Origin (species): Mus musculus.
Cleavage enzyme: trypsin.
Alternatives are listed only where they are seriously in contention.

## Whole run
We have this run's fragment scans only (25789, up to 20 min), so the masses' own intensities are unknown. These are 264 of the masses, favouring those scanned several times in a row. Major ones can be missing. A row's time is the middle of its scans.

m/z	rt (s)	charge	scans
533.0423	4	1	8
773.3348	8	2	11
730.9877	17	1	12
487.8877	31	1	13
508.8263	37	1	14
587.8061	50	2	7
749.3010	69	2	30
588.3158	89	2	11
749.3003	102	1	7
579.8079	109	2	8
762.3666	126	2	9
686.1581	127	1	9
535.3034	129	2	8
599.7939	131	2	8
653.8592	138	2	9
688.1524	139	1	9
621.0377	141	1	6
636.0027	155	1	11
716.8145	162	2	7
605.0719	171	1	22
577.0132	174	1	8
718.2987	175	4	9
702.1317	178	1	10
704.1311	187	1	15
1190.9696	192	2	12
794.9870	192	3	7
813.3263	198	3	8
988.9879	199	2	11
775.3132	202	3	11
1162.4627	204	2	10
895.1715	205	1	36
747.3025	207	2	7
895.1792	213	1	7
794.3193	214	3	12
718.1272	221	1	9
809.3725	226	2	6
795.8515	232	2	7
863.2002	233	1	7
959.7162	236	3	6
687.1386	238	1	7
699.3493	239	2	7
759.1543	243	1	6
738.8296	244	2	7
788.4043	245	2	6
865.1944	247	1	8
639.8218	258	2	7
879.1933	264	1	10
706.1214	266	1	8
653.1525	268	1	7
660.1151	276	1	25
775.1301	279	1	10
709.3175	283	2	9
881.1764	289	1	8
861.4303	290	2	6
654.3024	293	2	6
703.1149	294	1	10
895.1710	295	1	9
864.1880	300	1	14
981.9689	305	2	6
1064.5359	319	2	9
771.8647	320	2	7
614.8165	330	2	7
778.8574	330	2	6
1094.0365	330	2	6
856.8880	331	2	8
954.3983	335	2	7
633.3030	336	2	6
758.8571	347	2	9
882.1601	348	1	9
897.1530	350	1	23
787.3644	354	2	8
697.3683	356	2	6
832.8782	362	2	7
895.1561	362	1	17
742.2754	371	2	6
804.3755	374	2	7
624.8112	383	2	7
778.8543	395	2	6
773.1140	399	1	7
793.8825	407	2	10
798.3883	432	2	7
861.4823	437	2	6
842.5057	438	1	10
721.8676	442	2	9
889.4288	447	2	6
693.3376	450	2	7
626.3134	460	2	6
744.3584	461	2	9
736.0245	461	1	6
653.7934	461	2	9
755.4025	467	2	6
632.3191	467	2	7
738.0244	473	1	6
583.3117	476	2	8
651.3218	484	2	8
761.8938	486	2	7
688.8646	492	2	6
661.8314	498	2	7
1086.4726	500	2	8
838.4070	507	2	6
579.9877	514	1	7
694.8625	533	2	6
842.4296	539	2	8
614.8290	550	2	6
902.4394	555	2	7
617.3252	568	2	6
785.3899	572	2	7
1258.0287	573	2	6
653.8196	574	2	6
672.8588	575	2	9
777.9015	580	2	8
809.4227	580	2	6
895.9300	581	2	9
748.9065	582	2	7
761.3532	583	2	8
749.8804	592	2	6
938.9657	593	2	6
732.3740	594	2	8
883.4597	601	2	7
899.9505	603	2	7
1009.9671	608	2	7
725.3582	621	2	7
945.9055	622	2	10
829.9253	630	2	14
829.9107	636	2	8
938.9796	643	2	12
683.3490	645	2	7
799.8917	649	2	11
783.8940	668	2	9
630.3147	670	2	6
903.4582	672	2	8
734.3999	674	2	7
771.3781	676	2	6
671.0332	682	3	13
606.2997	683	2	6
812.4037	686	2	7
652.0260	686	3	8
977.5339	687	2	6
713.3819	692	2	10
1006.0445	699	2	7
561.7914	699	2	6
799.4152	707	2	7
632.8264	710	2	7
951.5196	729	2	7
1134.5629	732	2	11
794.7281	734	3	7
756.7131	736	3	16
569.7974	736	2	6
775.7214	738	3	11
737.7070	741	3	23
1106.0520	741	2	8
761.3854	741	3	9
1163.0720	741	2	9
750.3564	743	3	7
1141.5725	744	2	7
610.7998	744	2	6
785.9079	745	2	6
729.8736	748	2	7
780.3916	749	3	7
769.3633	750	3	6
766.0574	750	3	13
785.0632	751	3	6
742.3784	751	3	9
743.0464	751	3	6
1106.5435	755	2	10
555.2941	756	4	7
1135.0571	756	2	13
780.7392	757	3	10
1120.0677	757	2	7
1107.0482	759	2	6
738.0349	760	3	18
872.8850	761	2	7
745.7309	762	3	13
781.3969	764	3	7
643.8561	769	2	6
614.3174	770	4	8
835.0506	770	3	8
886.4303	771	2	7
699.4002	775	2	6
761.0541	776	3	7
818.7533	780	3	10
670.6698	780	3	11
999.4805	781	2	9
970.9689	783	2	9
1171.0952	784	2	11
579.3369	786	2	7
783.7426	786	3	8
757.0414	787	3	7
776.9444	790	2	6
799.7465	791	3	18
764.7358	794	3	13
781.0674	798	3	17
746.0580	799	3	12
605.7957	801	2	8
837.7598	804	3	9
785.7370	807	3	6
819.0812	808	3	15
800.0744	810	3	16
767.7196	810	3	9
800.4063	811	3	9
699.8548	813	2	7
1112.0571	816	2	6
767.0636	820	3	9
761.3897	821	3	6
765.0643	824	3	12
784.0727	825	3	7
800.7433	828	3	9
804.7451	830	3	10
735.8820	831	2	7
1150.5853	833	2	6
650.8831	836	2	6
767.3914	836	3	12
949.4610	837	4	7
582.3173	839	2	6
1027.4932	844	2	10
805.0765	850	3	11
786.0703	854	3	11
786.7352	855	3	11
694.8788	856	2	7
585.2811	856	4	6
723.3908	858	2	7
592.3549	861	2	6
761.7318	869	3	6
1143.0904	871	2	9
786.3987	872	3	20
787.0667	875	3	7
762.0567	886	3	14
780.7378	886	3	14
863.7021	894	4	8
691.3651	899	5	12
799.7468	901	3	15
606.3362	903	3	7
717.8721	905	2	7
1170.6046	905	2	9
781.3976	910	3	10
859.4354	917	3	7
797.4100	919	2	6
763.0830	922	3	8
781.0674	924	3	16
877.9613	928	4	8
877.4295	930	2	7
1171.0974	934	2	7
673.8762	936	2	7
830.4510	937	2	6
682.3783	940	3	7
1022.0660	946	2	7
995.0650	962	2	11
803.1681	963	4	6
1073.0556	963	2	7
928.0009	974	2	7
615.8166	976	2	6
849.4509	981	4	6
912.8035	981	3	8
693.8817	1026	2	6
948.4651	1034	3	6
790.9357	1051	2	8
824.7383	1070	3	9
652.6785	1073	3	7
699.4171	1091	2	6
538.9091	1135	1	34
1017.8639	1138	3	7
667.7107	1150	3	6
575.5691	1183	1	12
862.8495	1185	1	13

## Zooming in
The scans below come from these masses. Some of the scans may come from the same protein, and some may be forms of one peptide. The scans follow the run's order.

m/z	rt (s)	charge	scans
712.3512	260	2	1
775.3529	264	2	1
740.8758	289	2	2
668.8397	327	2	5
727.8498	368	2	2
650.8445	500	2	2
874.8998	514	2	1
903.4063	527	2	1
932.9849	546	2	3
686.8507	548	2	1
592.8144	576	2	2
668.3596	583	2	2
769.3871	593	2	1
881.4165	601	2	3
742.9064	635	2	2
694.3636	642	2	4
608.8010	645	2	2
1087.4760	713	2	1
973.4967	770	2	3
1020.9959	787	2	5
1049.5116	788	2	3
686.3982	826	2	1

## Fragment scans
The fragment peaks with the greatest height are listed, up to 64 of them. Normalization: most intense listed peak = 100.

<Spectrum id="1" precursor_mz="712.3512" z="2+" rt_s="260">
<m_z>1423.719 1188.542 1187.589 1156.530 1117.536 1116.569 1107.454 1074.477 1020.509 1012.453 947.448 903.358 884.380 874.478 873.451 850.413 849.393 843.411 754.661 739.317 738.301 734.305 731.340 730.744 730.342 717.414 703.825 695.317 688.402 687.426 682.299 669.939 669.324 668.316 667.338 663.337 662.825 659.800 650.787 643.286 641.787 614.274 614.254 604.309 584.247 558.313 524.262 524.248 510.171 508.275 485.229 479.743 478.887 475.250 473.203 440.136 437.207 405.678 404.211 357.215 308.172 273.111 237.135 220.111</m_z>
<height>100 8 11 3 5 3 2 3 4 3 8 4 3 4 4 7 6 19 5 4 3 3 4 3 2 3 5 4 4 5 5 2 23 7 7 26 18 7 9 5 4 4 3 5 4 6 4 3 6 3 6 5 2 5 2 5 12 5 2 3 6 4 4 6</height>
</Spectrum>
Fragment annotation: 1423.719: precursor+, 662.825: y13++, 437.207: b4+, 1187.589: y12+, 1188.542: b12-H2O+, 850.413: b8+, 308.172: b3+, 475.250: y5+, 1020.509: b10+, 237.135: b2+, 873.451: y9+, 1116.569: y11+, 404.211: y4+
Shortlist:
1. VHAENGELVAEGAK (90%)
Protein: Dihydropyrimidinase-related protein 5 (Dpysl5, Q9EQF6)

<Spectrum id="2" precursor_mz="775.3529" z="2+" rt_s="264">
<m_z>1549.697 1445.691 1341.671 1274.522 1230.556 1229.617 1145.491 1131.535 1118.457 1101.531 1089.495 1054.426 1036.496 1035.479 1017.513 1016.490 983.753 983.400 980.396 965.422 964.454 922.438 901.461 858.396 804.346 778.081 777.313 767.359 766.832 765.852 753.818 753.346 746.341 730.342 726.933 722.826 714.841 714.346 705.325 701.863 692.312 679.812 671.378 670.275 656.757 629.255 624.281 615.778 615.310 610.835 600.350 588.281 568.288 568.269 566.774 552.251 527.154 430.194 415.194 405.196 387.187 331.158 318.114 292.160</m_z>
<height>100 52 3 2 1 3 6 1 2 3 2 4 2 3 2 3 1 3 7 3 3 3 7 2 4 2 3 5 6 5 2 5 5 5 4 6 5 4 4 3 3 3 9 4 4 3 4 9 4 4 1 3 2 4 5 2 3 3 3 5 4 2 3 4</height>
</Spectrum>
Fragment annotation: 1549.697: precursor+, 615.778: y10++, 980.396: y8+, 1145.491: b9+, 766.832: precursor-NH3++, 405.196: y3+, 730.342: b5+, 387.187: y3-H2O+, 292.160: a2+, 629.255: b10-NH3++, 692.312: y6+, 858.396: b6+, 1274.522: b10+, 1230.556: y10+
Shortlist:
1. (cam)-YVLHC(cam)QGTEEEK (35%)
Protein: Eukaryotic peptide chain release factor subunit 1 (Etf1, Q8BWY3), if the peptide is right

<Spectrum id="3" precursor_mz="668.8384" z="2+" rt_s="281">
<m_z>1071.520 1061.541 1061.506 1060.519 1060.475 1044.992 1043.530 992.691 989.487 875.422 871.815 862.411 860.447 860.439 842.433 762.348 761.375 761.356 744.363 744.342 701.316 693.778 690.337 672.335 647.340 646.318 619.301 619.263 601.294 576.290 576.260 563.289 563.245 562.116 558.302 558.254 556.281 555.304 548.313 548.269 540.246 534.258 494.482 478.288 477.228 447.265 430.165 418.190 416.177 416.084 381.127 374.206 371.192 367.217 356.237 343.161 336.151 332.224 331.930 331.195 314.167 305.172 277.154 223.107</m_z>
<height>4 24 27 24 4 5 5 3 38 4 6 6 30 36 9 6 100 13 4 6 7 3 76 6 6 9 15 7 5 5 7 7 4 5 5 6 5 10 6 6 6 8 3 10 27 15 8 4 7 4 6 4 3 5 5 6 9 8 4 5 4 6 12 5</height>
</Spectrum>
Fragment annotation: 761.375: y7+, 690.337: y6+, 989.487: y9+, 860.447: y8+, 477.228: b4+, 1060.519: y10+, 619.301: y5+, 277.154: b2+, 842.433: y8-H2O+, 332.224: y2+, 416.177: internal-DDK(cam), 647.340: b6+, 672.335: y6-H2O+, 601.294: y5-H2O+, 314.167: internal-LAE, 371.192: internal-AEVA
Shortlist:
1. YLAEVAAGDDK(cam)K (50%)
2. YLAEVAAGDD(cam)KK (10%)
3. YLAEVAAGD(cam)DKK (10%)
Protein: 14-3-3 protein zeta/delta (Ywhaz, P63101), if the peptide is right

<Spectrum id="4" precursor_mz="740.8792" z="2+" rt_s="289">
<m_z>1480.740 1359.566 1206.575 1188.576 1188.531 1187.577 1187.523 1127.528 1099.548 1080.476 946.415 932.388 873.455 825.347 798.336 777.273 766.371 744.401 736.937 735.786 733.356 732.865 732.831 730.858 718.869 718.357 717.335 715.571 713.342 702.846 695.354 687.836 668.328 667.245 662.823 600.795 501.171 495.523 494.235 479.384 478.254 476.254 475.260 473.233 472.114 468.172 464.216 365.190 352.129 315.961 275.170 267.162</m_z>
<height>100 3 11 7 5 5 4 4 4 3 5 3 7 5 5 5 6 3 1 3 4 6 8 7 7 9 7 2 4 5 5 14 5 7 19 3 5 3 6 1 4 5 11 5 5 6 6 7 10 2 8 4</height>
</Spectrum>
Relative to scan 1, the neutral mass is about 57.06 Da heavier. The peaks in common include scan 1's y5+, y9+, y12+ and y13++.
Fragment annotation: 1480.740: precursor+, 662.823: y13++, 1206.575: b11+, 475.260: y5+, 275.170: y3+, 365.190: b3+, 873.455: y9+, 1188.576: b11-H2O+, 494.235: b4+, 1187.577: y12+, 1099.548: y11-NH3+
Shortlist:
1. (cam)-VHAENGELVAEGAK (90%)
Protein: Dihydropyrimidinase-related protein 5 (Dpysl5, Q9EQF6)

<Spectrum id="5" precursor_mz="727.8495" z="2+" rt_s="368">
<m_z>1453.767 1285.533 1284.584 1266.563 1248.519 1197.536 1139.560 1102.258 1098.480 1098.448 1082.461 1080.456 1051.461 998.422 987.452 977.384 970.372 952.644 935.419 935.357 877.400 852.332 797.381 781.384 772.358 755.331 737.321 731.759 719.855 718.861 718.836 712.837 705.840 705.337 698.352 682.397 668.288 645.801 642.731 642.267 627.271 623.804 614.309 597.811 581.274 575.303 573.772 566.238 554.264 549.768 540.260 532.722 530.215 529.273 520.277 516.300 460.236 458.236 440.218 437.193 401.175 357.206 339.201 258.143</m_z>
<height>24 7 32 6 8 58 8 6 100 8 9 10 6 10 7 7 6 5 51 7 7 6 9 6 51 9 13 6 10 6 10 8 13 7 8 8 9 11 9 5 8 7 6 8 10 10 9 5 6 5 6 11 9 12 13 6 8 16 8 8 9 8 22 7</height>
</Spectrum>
Fragment annotation: 1098.480: y9+, 1197.536: y10+, 772.358: y7+, 935.419: y8+, 1284.584: y11+, 339.201: b3-H2O+, 458.236: y4+, 520.277: b4+, 529.273: y5+, 718.836: precursor-H2O++, 1080.456: y9-H2O+, 797.381: b6+, 755.331: y7-NH3+, 440.218: y4-H2O+, 258.143: b2+, 1266.563: y11-H2O+
Shortlist:
1. (cam)-ISVYYNEASSHK (85%)
Protein: Tubulin beta-3 chain (Tubb3, Q9ERD7)

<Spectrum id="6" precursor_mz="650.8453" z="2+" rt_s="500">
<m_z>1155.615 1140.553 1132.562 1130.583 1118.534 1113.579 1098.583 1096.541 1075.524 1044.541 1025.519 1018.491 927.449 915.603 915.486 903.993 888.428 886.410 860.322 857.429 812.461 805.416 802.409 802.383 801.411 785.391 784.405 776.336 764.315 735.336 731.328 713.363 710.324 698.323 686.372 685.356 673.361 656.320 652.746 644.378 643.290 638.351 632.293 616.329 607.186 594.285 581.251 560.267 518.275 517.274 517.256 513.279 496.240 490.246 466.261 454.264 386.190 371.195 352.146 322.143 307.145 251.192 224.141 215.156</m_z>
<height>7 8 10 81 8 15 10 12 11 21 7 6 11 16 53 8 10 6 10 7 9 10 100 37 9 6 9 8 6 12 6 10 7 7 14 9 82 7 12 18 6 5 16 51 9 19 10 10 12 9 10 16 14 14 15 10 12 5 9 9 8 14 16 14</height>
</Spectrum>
Fragment annotation: 802.409: y7+, 673.361: y6+, 1130.583: y10+, 915.486: y8+, 616.329: y5+, 513.279: y9-H2O++, 517.274: y4+, 685.356: b6+, 784.405: b7+, 1025.519: y9-H2O+, 785.391: y7-NH3+, 371.195: internal-QLE
Shortlist:
1. (cam)-LSQLEGVNVER (85%)
Protein: Vacuolar protein sorting-associated protein 35 (Vps35, Q9EQH3)

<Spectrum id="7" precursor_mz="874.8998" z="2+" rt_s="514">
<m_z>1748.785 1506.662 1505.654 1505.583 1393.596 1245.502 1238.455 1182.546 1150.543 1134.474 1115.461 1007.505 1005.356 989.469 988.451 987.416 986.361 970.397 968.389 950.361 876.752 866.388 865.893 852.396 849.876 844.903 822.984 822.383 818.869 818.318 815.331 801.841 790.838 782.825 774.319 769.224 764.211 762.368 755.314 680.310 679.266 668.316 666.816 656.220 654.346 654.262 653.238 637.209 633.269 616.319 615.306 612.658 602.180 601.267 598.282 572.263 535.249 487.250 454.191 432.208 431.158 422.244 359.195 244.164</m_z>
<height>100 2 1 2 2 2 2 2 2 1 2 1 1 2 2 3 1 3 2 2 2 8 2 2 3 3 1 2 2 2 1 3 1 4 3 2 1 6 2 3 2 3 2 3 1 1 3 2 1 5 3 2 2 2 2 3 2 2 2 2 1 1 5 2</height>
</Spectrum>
Fragment annotation: 1748.785: precursor+, 866.388: precursor-NH3++, 762.368: y6+, 359.195: y3+, 782.825: y13++, 987.416: b9+, 615.306: y5+, 970.397: b9-NH3+, 774.319: y13-NH3++, 244.164: y2+, 598.282: y5-NH3+, 865.893: precursor-H2O++, 454.191: b5-NH3+, 487.250: y4+, 1245.502: b11-NH3+, 1506.662: b13+ isotope, 1134.474: b10+, 1505.654: b13+
Shortlist:
1. IAGDNENC(cam)LFQQDPK (90%)
Protein: Cystatin-13 (Cst13, Q80ZN5)

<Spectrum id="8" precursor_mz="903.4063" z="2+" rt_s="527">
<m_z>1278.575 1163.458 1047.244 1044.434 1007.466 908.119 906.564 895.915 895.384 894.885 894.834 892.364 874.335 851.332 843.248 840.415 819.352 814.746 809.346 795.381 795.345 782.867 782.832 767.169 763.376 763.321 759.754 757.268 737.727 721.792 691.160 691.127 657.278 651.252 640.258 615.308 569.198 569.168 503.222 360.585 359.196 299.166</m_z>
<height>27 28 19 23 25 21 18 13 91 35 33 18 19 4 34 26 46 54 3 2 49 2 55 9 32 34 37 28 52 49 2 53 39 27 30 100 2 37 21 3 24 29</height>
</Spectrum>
Compared with scan 7, the neutral mass is about 57.01 Da heavier. The peaks in common include that scan's y3+, y5+ and y13++. Moved by the same mass: that scan's b9+ to 1044.434.
Fragment annotation: 615.308: y5+, 782.832: y13++, 657.278: b6+, 894.885: precursor-NH3++, 640.258: b6-NH3+, 299.166: b3+, 1278.575: y10+, 359.196: y3+, 1044.434: b9+, 809.346: y14-H2O++
Shortlist:
1. (cam)-IAGDNENC(cam)LFQQDPK (60%)
Protein: Cystatin-13 (Cst13, Q80ZN5), if the peptide is right

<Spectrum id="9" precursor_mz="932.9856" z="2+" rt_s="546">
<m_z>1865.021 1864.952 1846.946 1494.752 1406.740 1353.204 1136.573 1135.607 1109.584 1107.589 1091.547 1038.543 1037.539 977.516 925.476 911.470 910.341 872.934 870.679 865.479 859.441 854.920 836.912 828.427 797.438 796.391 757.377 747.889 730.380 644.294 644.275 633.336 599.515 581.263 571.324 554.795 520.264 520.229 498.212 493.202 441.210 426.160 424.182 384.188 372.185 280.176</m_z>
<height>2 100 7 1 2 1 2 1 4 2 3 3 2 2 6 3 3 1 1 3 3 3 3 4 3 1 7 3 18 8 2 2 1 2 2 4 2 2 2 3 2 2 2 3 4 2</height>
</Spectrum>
Fragment annotation: 1864.952: precursor+, 730.380: y8+, 644.294: b7+, 757.377: b8+, 372.185: b3+, 554.795: y12++, 828.427: b9+, 836.912: b19-H2O++, 1091.547: y12-NH3+, 1406.740: y16+, 1037.539: y11+, 441.210: b4-H2O+, 633.336: y7+
Shortlist:
1. (cam)-TNVSGGAIALGHPLGGSGSR (40%)
Protein: 3-ketoacyl-CoA thiolase, mitochondrial (Acaa2, Q8BWT1), if the peptide is right

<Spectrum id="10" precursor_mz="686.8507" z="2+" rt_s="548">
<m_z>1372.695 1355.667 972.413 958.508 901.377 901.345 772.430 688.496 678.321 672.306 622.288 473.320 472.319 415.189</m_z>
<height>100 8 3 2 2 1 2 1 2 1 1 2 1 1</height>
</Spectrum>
Fragment annotation: 1372.695: precursor+, 972.413: b8+, 901.377: b7+, 958.508: y8+, 772.430: y7+, 415.189: b3+, 672.306: b5+, 472.319: y4+
Shortlist:
1. REEWANDALLR (90%)
Protein: Ecto-ADP-ribosyltransferase 3 (Art3, Q8R2G4)

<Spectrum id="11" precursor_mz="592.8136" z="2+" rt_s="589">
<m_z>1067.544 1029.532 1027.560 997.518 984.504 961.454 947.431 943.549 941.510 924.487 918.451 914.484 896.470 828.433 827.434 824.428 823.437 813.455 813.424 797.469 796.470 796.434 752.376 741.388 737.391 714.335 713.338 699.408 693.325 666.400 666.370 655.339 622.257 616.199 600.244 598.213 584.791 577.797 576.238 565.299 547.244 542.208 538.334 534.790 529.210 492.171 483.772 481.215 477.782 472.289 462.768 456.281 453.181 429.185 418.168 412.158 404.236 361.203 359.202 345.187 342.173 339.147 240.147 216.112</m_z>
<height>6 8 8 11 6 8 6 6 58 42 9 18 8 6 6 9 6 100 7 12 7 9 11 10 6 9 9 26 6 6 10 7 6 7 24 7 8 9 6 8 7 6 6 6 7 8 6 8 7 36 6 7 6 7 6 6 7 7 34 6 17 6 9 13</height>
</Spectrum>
Fragment annotation: 813.455: y7+, 941.510: y8+, 924.487: y8-NH3+, 472.289: y4+, 359.202: y3+, 699.408: y6+, 600.244: b4+, 342.173: y3-NH3+, 216.112: a1+, 796.434: y7-NH3+, 713.338: b5+
Shortlist:
1. (cam)-WQNNLLPSR (90%)
Protein: Small ribosomal subunit protein uS8 (Rps15a, P62245)

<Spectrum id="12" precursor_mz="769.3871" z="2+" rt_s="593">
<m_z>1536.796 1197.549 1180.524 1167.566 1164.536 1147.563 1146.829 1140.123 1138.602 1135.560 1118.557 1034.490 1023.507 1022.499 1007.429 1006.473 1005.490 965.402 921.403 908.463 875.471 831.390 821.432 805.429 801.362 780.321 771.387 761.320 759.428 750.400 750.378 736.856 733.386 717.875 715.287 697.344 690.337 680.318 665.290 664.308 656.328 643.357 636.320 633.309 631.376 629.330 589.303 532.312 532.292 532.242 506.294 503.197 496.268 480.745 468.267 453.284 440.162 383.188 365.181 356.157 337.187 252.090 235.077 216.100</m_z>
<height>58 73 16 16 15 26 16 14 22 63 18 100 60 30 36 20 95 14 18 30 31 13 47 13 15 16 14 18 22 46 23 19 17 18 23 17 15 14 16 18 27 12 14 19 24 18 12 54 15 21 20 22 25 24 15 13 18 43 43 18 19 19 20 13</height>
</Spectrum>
Fragment annotation: 1034.490: y9+, 1197.549: y10+, 532.312: y5+, 631.376: y6+, 759.428: y7+, 1006.473: b8+, 664.308: b5+, 761.320: b6-H2O+, 1180.524: y10-NH3+
Shortlist:
1. (cam)-VALYC(cam)DQVLQGSK (65%)
Protein: Testicular spindle-associated protein SHCBP1L (Shcbp1l, Q3TTP0), if the peptide is right

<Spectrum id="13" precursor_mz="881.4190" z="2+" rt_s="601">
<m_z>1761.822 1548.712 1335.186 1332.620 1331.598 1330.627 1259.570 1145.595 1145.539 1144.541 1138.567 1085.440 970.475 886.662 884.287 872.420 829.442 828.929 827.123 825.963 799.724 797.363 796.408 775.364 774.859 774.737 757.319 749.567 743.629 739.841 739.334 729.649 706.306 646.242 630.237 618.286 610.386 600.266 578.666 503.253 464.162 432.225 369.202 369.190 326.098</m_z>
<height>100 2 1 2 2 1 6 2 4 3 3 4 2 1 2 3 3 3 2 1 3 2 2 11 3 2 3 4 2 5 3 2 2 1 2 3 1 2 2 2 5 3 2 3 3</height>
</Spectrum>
Fragment annotation: 1761.822: precursor+, 1259.570: b11+, 1145.539: b10+ isotope, 872.420: precursor-H2O++, 432.225: y3+, 1144.541: b10+, 618.286: y5+, 600.266: y5-H2O+, 503.253: y4+, 1330.627: b12+
Shortlist:
1. (cam)-QC(cam)KGVQDSIADAEQR (35%)
Protein: Keratin, type II cytoskeletal 2 epidermal (Krt2, Q3TTY5) (or a close relative), if the peptide is right

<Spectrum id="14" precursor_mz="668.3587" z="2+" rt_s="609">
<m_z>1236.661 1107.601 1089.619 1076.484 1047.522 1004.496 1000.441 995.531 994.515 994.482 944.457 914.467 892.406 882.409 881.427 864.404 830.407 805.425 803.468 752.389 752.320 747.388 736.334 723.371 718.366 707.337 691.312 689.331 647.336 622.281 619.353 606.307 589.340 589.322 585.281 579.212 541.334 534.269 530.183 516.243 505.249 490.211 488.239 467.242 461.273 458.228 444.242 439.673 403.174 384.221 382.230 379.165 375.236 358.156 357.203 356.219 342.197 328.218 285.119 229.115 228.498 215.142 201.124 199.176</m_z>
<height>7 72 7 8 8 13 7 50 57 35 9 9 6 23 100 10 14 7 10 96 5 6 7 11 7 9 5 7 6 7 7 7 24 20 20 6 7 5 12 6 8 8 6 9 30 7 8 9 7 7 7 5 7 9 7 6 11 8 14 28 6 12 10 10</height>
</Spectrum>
Fragment annotation: 881.427: y7+, 752.389: y6+, 1107.601: y9+, 994.515: y8+, 461.273: y4+, 229.115: b2+, 589.322: y5+, 342.197: b3+, 864.404: y7-NH3+, 201.124: a2+, 944.457: b8-H2O+, 444.242: y4-NH3+, 1236.661: y10+, 747.388: b6+, 356.219: internal-ELI
Shortlist:
1. VELIEYQSNIK (99%)
Protein: Testicular spindle-associated protein SHCBP1L (Shcbp1l, Q3TTP0)

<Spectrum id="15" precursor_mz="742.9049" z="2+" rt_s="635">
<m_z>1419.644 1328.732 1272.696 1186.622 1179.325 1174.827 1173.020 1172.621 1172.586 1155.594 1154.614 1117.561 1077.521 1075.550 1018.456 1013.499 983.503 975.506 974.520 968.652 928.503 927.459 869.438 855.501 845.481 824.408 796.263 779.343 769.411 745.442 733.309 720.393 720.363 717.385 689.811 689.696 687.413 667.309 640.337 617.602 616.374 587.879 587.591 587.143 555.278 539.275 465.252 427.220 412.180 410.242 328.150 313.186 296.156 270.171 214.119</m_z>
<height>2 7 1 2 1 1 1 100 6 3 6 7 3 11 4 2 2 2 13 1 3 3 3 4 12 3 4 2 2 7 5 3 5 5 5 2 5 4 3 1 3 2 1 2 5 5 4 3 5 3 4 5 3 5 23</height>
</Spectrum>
Fragment annotation: 1172.621: y11+, 214.119: b2+, 974.520: y9+, 845.481: y8+, 1328.732: y13+, 1154.614: y11-H2O+, 687.413: y6+, 313.186: b3+, 328.150: internal-PTE, 616.374: y5+, 640.337: b6+, 869.438: b9+, 427.220: internal-VPTE, 410.242: b4+, 1155.594: y11-NH3+
Shortlist:
1. (cam)-VGVPTETGALTLNR (90%)
Protein: 3-ketoacyl-CoA thiolase, mitochondrial (Acaa2, Q8BWT1)

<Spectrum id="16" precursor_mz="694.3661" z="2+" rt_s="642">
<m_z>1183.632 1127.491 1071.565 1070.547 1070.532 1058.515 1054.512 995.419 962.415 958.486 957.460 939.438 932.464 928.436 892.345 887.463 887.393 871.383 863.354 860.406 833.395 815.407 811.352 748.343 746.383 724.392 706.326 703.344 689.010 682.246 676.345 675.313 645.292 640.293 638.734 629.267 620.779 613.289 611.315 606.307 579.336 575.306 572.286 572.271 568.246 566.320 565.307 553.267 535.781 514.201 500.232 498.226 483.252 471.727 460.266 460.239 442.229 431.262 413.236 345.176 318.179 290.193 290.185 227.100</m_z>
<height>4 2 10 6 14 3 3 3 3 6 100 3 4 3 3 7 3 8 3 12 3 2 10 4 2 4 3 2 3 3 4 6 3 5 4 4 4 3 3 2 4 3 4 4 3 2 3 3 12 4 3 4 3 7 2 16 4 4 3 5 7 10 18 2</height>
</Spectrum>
Fragment annotation: 957.460: y9+, 290.185: a2+, 460.239: y4+, 860.406: y8+, 535.781: y10++, 318.179: b2+, 1070.547: y10+, 345.176: y3-H2O+, 431.262: b3+, 442.229: y4-H2O+, 1183.632: y11+, 498.226: internal-PNASQ, 939.438: y9-H2O+, 227.100: internal-PE
Shortlist:
1. (cam)-FLIPNASQPESK (40%)
Protein: 14-3-3 protein zeta/delta (Ywhaz, P63101), if the peptide is right

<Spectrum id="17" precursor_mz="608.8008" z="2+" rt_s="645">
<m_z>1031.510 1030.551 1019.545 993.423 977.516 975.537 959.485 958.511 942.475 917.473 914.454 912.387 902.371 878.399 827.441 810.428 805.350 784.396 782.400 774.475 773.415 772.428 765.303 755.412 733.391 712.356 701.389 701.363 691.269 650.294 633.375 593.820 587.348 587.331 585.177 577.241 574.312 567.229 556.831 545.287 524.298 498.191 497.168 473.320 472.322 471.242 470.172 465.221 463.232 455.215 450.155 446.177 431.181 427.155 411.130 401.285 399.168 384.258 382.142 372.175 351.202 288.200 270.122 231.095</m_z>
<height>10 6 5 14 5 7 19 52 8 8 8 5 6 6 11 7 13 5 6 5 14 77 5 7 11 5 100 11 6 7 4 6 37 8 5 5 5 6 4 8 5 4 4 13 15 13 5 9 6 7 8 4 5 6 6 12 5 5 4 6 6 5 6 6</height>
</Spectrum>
Relative to scan 10, this peptide measures about 156.10 Da lighter. The peaks in common include that scan's y4+, y7+ and y8+.
Fragment annotation: 701.389: y6+, 772.428: y7+, 958.511: y8+, 587.348: y5+, 472.322: y4+, 471.242: y8-NH3++, 401.285: y3+, 755.412: y7-NH3+, 351.202: y6++, 231.095: a2+, 427.155: b3-H2O+, 384.258: y3-NH3+, 288.200: y2+, 498.191: b4-H2O+
Shortlist:
1. EEWANDALLR (99%)
Protein: Ecto-ADP-ribosyltransferase 3 (Art3, Q8R2G4)

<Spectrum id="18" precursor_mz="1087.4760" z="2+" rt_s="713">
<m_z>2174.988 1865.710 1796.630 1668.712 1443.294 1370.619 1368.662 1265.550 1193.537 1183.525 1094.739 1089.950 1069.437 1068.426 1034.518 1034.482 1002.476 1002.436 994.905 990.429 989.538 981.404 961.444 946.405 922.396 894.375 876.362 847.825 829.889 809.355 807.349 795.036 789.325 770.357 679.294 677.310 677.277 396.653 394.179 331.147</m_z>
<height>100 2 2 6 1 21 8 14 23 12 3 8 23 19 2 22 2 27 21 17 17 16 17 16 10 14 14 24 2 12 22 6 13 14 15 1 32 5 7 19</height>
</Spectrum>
Fragment annotation: 1002.436: y18++, 1069.437: y9+ isotope, 807.349: b7+, 331.147: b2+, 1068.426: y9+, 990.429: b9-NH3+, 981.404: y8+, 679.294: b6+, 876.362: b8-H2O+, 894.375: b8+, 789.325: b7-H2O+, 394.179: y3+
Shortlist:
1. (cam)-LC(cam)GSGFQSIVSGC(cam)QEIC(cam)SK (40%)
Protein: 3-ketoacyl-CoA thiolase, mitochondrial (Acaa2, Q8BWT1), if the peptide is right

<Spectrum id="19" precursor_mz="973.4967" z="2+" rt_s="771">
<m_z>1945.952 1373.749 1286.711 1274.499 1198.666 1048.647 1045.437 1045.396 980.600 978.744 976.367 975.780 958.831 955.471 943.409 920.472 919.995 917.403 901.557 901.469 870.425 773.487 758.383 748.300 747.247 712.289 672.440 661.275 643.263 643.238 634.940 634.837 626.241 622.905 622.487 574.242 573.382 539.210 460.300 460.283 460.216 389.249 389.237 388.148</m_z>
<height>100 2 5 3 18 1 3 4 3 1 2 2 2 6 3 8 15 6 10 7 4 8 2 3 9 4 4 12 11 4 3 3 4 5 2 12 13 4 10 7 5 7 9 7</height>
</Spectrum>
Fragment annotation: 1198.666: y11+, 573.382: y5+, 661.275: b7+, 574.242: b6+, 643.263: b7-H2O+, 901.557: y8+, 773.487: y7+, 389.249: y3+, 460.283: y4+, 672.440: y6+, 748.300: b8+, 1045.437: b11+, 634.837: y12-NH3++
Shortlist:
1. (cam)-ASVGSDSSPAEQTVLATLR (65%)
Protein: Testicular spindle-associated protein SHCBP1L (Shcbp1l, Q3TTP0), if the peptide is right

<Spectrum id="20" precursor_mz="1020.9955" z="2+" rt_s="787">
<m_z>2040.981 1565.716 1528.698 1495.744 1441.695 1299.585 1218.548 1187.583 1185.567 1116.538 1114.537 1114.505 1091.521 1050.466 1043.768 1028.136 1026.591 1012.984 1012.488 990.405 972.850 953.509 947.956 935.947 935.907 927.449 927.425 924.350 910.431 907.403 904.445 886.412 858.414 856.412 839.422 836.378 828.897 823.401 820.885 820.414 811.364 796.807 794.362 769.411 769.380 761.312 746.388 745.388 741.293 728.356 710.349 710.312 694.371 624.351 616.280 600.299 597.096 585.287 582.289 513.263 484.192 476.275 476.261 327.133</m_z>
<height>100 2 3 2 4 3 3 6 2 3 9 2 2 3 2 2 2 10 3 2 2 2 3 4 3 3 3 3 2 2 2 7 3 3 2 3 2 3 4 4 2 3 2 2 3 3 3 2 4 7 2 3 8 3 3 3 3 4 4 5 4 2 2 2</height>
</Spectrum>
Fragment annotation: 2040.981: precursor+, 1114.537: y9+, 694.371: y6+, 886.412: y15++, 728.356: b7+, 513.263: b5+, 582.289: b6-H2O+, 935.947: y16++, 1441.695: y12+, 856.412: b8+, 600.299: b6+, 927.449: b9+, 1528.698: y13+, 1012.488: precursor-NH3++, 927.425: y16-NH3++, 910.431: b9-NH3+, 710.349: b7-H2O+, 1565.716: b14+, 1185.567: y10+, 828.897: y14++, 476.275: y4+
Shortlist:
1. GIVDQSQQAYQEAFEISK (99%)
Protein: 14-3-3 protein zeta/delta (Ywhaz, P63101)

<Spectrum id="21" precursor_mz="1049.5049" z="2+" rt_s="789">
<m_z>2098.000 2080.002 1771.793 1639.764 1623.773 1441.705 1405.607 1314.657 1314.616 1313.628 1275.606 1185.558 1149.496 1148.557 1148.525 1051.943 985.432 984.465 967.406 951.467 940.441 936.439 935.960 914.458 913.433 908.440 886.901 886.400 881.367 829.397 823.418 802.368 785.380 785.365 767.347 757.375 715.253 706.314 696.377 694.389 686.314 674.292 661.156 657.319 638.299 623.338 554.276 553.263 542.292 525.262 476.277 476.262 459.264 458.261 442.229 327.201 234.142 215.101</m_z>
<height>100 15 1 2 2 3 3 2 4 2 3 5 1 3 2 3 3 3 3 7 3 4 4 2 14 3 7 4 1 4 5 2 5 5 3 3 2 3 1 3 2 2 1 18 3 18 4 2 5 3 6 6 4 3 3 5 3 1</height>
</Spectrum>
Relative to scan 20, the neutral mass is about 57.02 Da heavier. Recurring here: that scan's y4+, y10+, y12+, y15++ and y16++. Shifted by that mass: that scan's b6+ to 657.319, b7+ to 785.380, b8+ to 913.433, b9+ to 984.465.
Fragment annotation: 2098.000: precursor+, 623.338: y5+, 657.319: b6+, 913.433: b8+, 886.901: y15++ isotope, 951.467: y8+, 476.277: y4+, 823.418: y7+, 785.380: b7+, 327.201: b3+, 1185.558: y10+, 886.400: y15++, 935.960: y16++, 694.389: y6+, 234.142: y2+, 442.229: b4+, 984.465: b9+, 1275.606: b11+, 458.261: y4-H2O+, 1441.705: y12+, 1639.764: y14-NH3+, 553.263: b5-NH3+, 1313.628: y11+, 1771.793: y15+
Shortlist:
1. (cam)-GIVDQSQQAYQEAFEISK (70%)
Protein: 14-3-3 protein zeta/delta (Ywhaz, P63101), if the peptide is right

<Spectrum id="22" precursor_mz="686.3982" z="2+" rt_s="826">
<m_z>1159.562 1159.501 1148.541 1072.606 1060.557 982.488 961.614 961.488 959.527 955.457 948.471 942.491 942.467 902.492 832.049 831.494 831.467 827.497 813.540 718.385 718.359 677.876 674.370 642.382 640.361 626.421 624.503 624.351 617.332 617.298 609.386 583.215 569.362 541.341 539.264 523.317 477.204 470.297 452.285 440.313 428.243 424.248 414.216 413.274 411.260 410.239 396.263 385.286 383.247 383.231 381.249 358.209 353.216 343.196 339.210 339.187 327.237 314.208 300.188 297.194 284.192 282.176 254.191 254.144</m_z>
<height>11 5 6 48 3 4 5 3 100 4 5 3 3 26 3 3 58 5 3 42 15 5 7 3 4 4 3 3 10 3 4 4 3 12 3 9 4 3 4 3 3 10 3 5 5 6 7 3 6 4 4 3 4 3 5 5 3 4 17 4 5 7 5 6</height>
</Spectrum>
Fragment annotation: 959.527: y9+, 831.467: y7+, 1072.606: y10+, 718.385: y6+, 902.492: y8+, 300.188: b3+, 541.341: b6+, 617.332: y5+, 523.317: b6-H2O+, 282.176: b3-H2O+, 677.876: precursor-NH3++, 413.274: b4+, 452.285: b5-H2O+, 414.216: y3-NH3+, 343.196: internal-GAIT, 470.297: b5+, 942.491: y9-NH3+
Shortlist:
1. LSVLGAITSVQQR (99%)
Protein: Eukaryotic peptide chain release factor subunit 1 (Etf1, Q8BWY3)

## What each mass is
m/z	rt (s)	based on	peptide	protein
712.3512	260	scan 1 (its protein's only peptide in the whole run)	VHAENGELVAEGAK	Dpysl5 (rests on one peptide)
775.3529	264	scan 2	(cam)-YVLHC(cam)QGTEEEK (only a guess)	Etf1, if the peptide is right
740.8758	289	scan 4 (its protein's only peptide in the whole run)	(cam)-VHAENGELVAEGAK	Dpysl5 (rests on one peptide)
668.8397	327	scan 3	YLAEVAAGDDK(cam)K (only a guess)	Ywhaz, if the peptide is right
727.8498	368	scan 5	(cam)-ISVYYNEASSHK	Tubb3
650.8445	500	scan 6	(cam)-LSQLEGVNVER	Vps35
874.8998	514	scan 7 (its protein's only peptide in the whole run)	IAGDNENC(cam)LFQQDPK	Cst13 (rests on one peptide)
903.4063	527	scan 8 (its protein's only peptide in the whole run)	(cam)-IAGDNENC(cam)LFQQDPK (uncertain)	Cst13, if the peptide is right (rests on one peptide)
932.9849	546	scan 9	(cam)-TNVSGGAIALGHPLGGSGSR (only a guess)	Acaa2, if the peptide is right
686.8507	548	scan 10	REEWANDALLR	Art3
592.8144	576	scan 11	(cam)-WQNNLLPSR	Rps15a
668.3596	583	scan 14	VELIEYQSNIK	Shcbp1l
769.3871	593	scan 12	(cam)-VALYC(cam)DQVLQGSK (uncertain)	Shcbp1l, if the peptide is right
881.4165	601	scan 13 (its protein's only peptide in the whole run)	(cam)-QC(cam)KGVQDSIADAEQR (only a guess)	Krt2 (or a close relative), if the peptide is right (rests on one peptide)
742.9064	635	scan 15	(cam)-VGVPTETGALTLNR	Acaa2
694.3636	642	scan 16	(cam)-FLIPNASQPESK (only a guess)	Ywhaz, if the peptide is right
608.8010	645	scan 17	EEWANDALLR	Art3
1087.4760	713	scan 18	(cam)-LC(cam)GSGFQSIVSGC(cam)QEIC(cam)SK (only a guess)	Acaa2, if the peptide is right
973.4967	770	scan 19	(cam)-ASVGSDSSPAEQTVLATLR (uncertain)	Shcbp1l, if the peptide is right
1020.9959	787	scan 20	GIVDQSQQAYQEAFEISK	Ywhaz
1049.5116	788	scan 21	(cam)-GIVDQSQQAYQEAFEISK (uncertain)	Ywhaz, if the peptide is right
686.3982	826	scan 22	LSVLGAITSVQQR	Etf1

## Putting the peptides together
- Scans 10 and 17: 2 peptides of Ecto-ADP-ribosyltransferase 3 (Art3, Q8R2G4). These scans cover residues 57-67 of its 371 residues.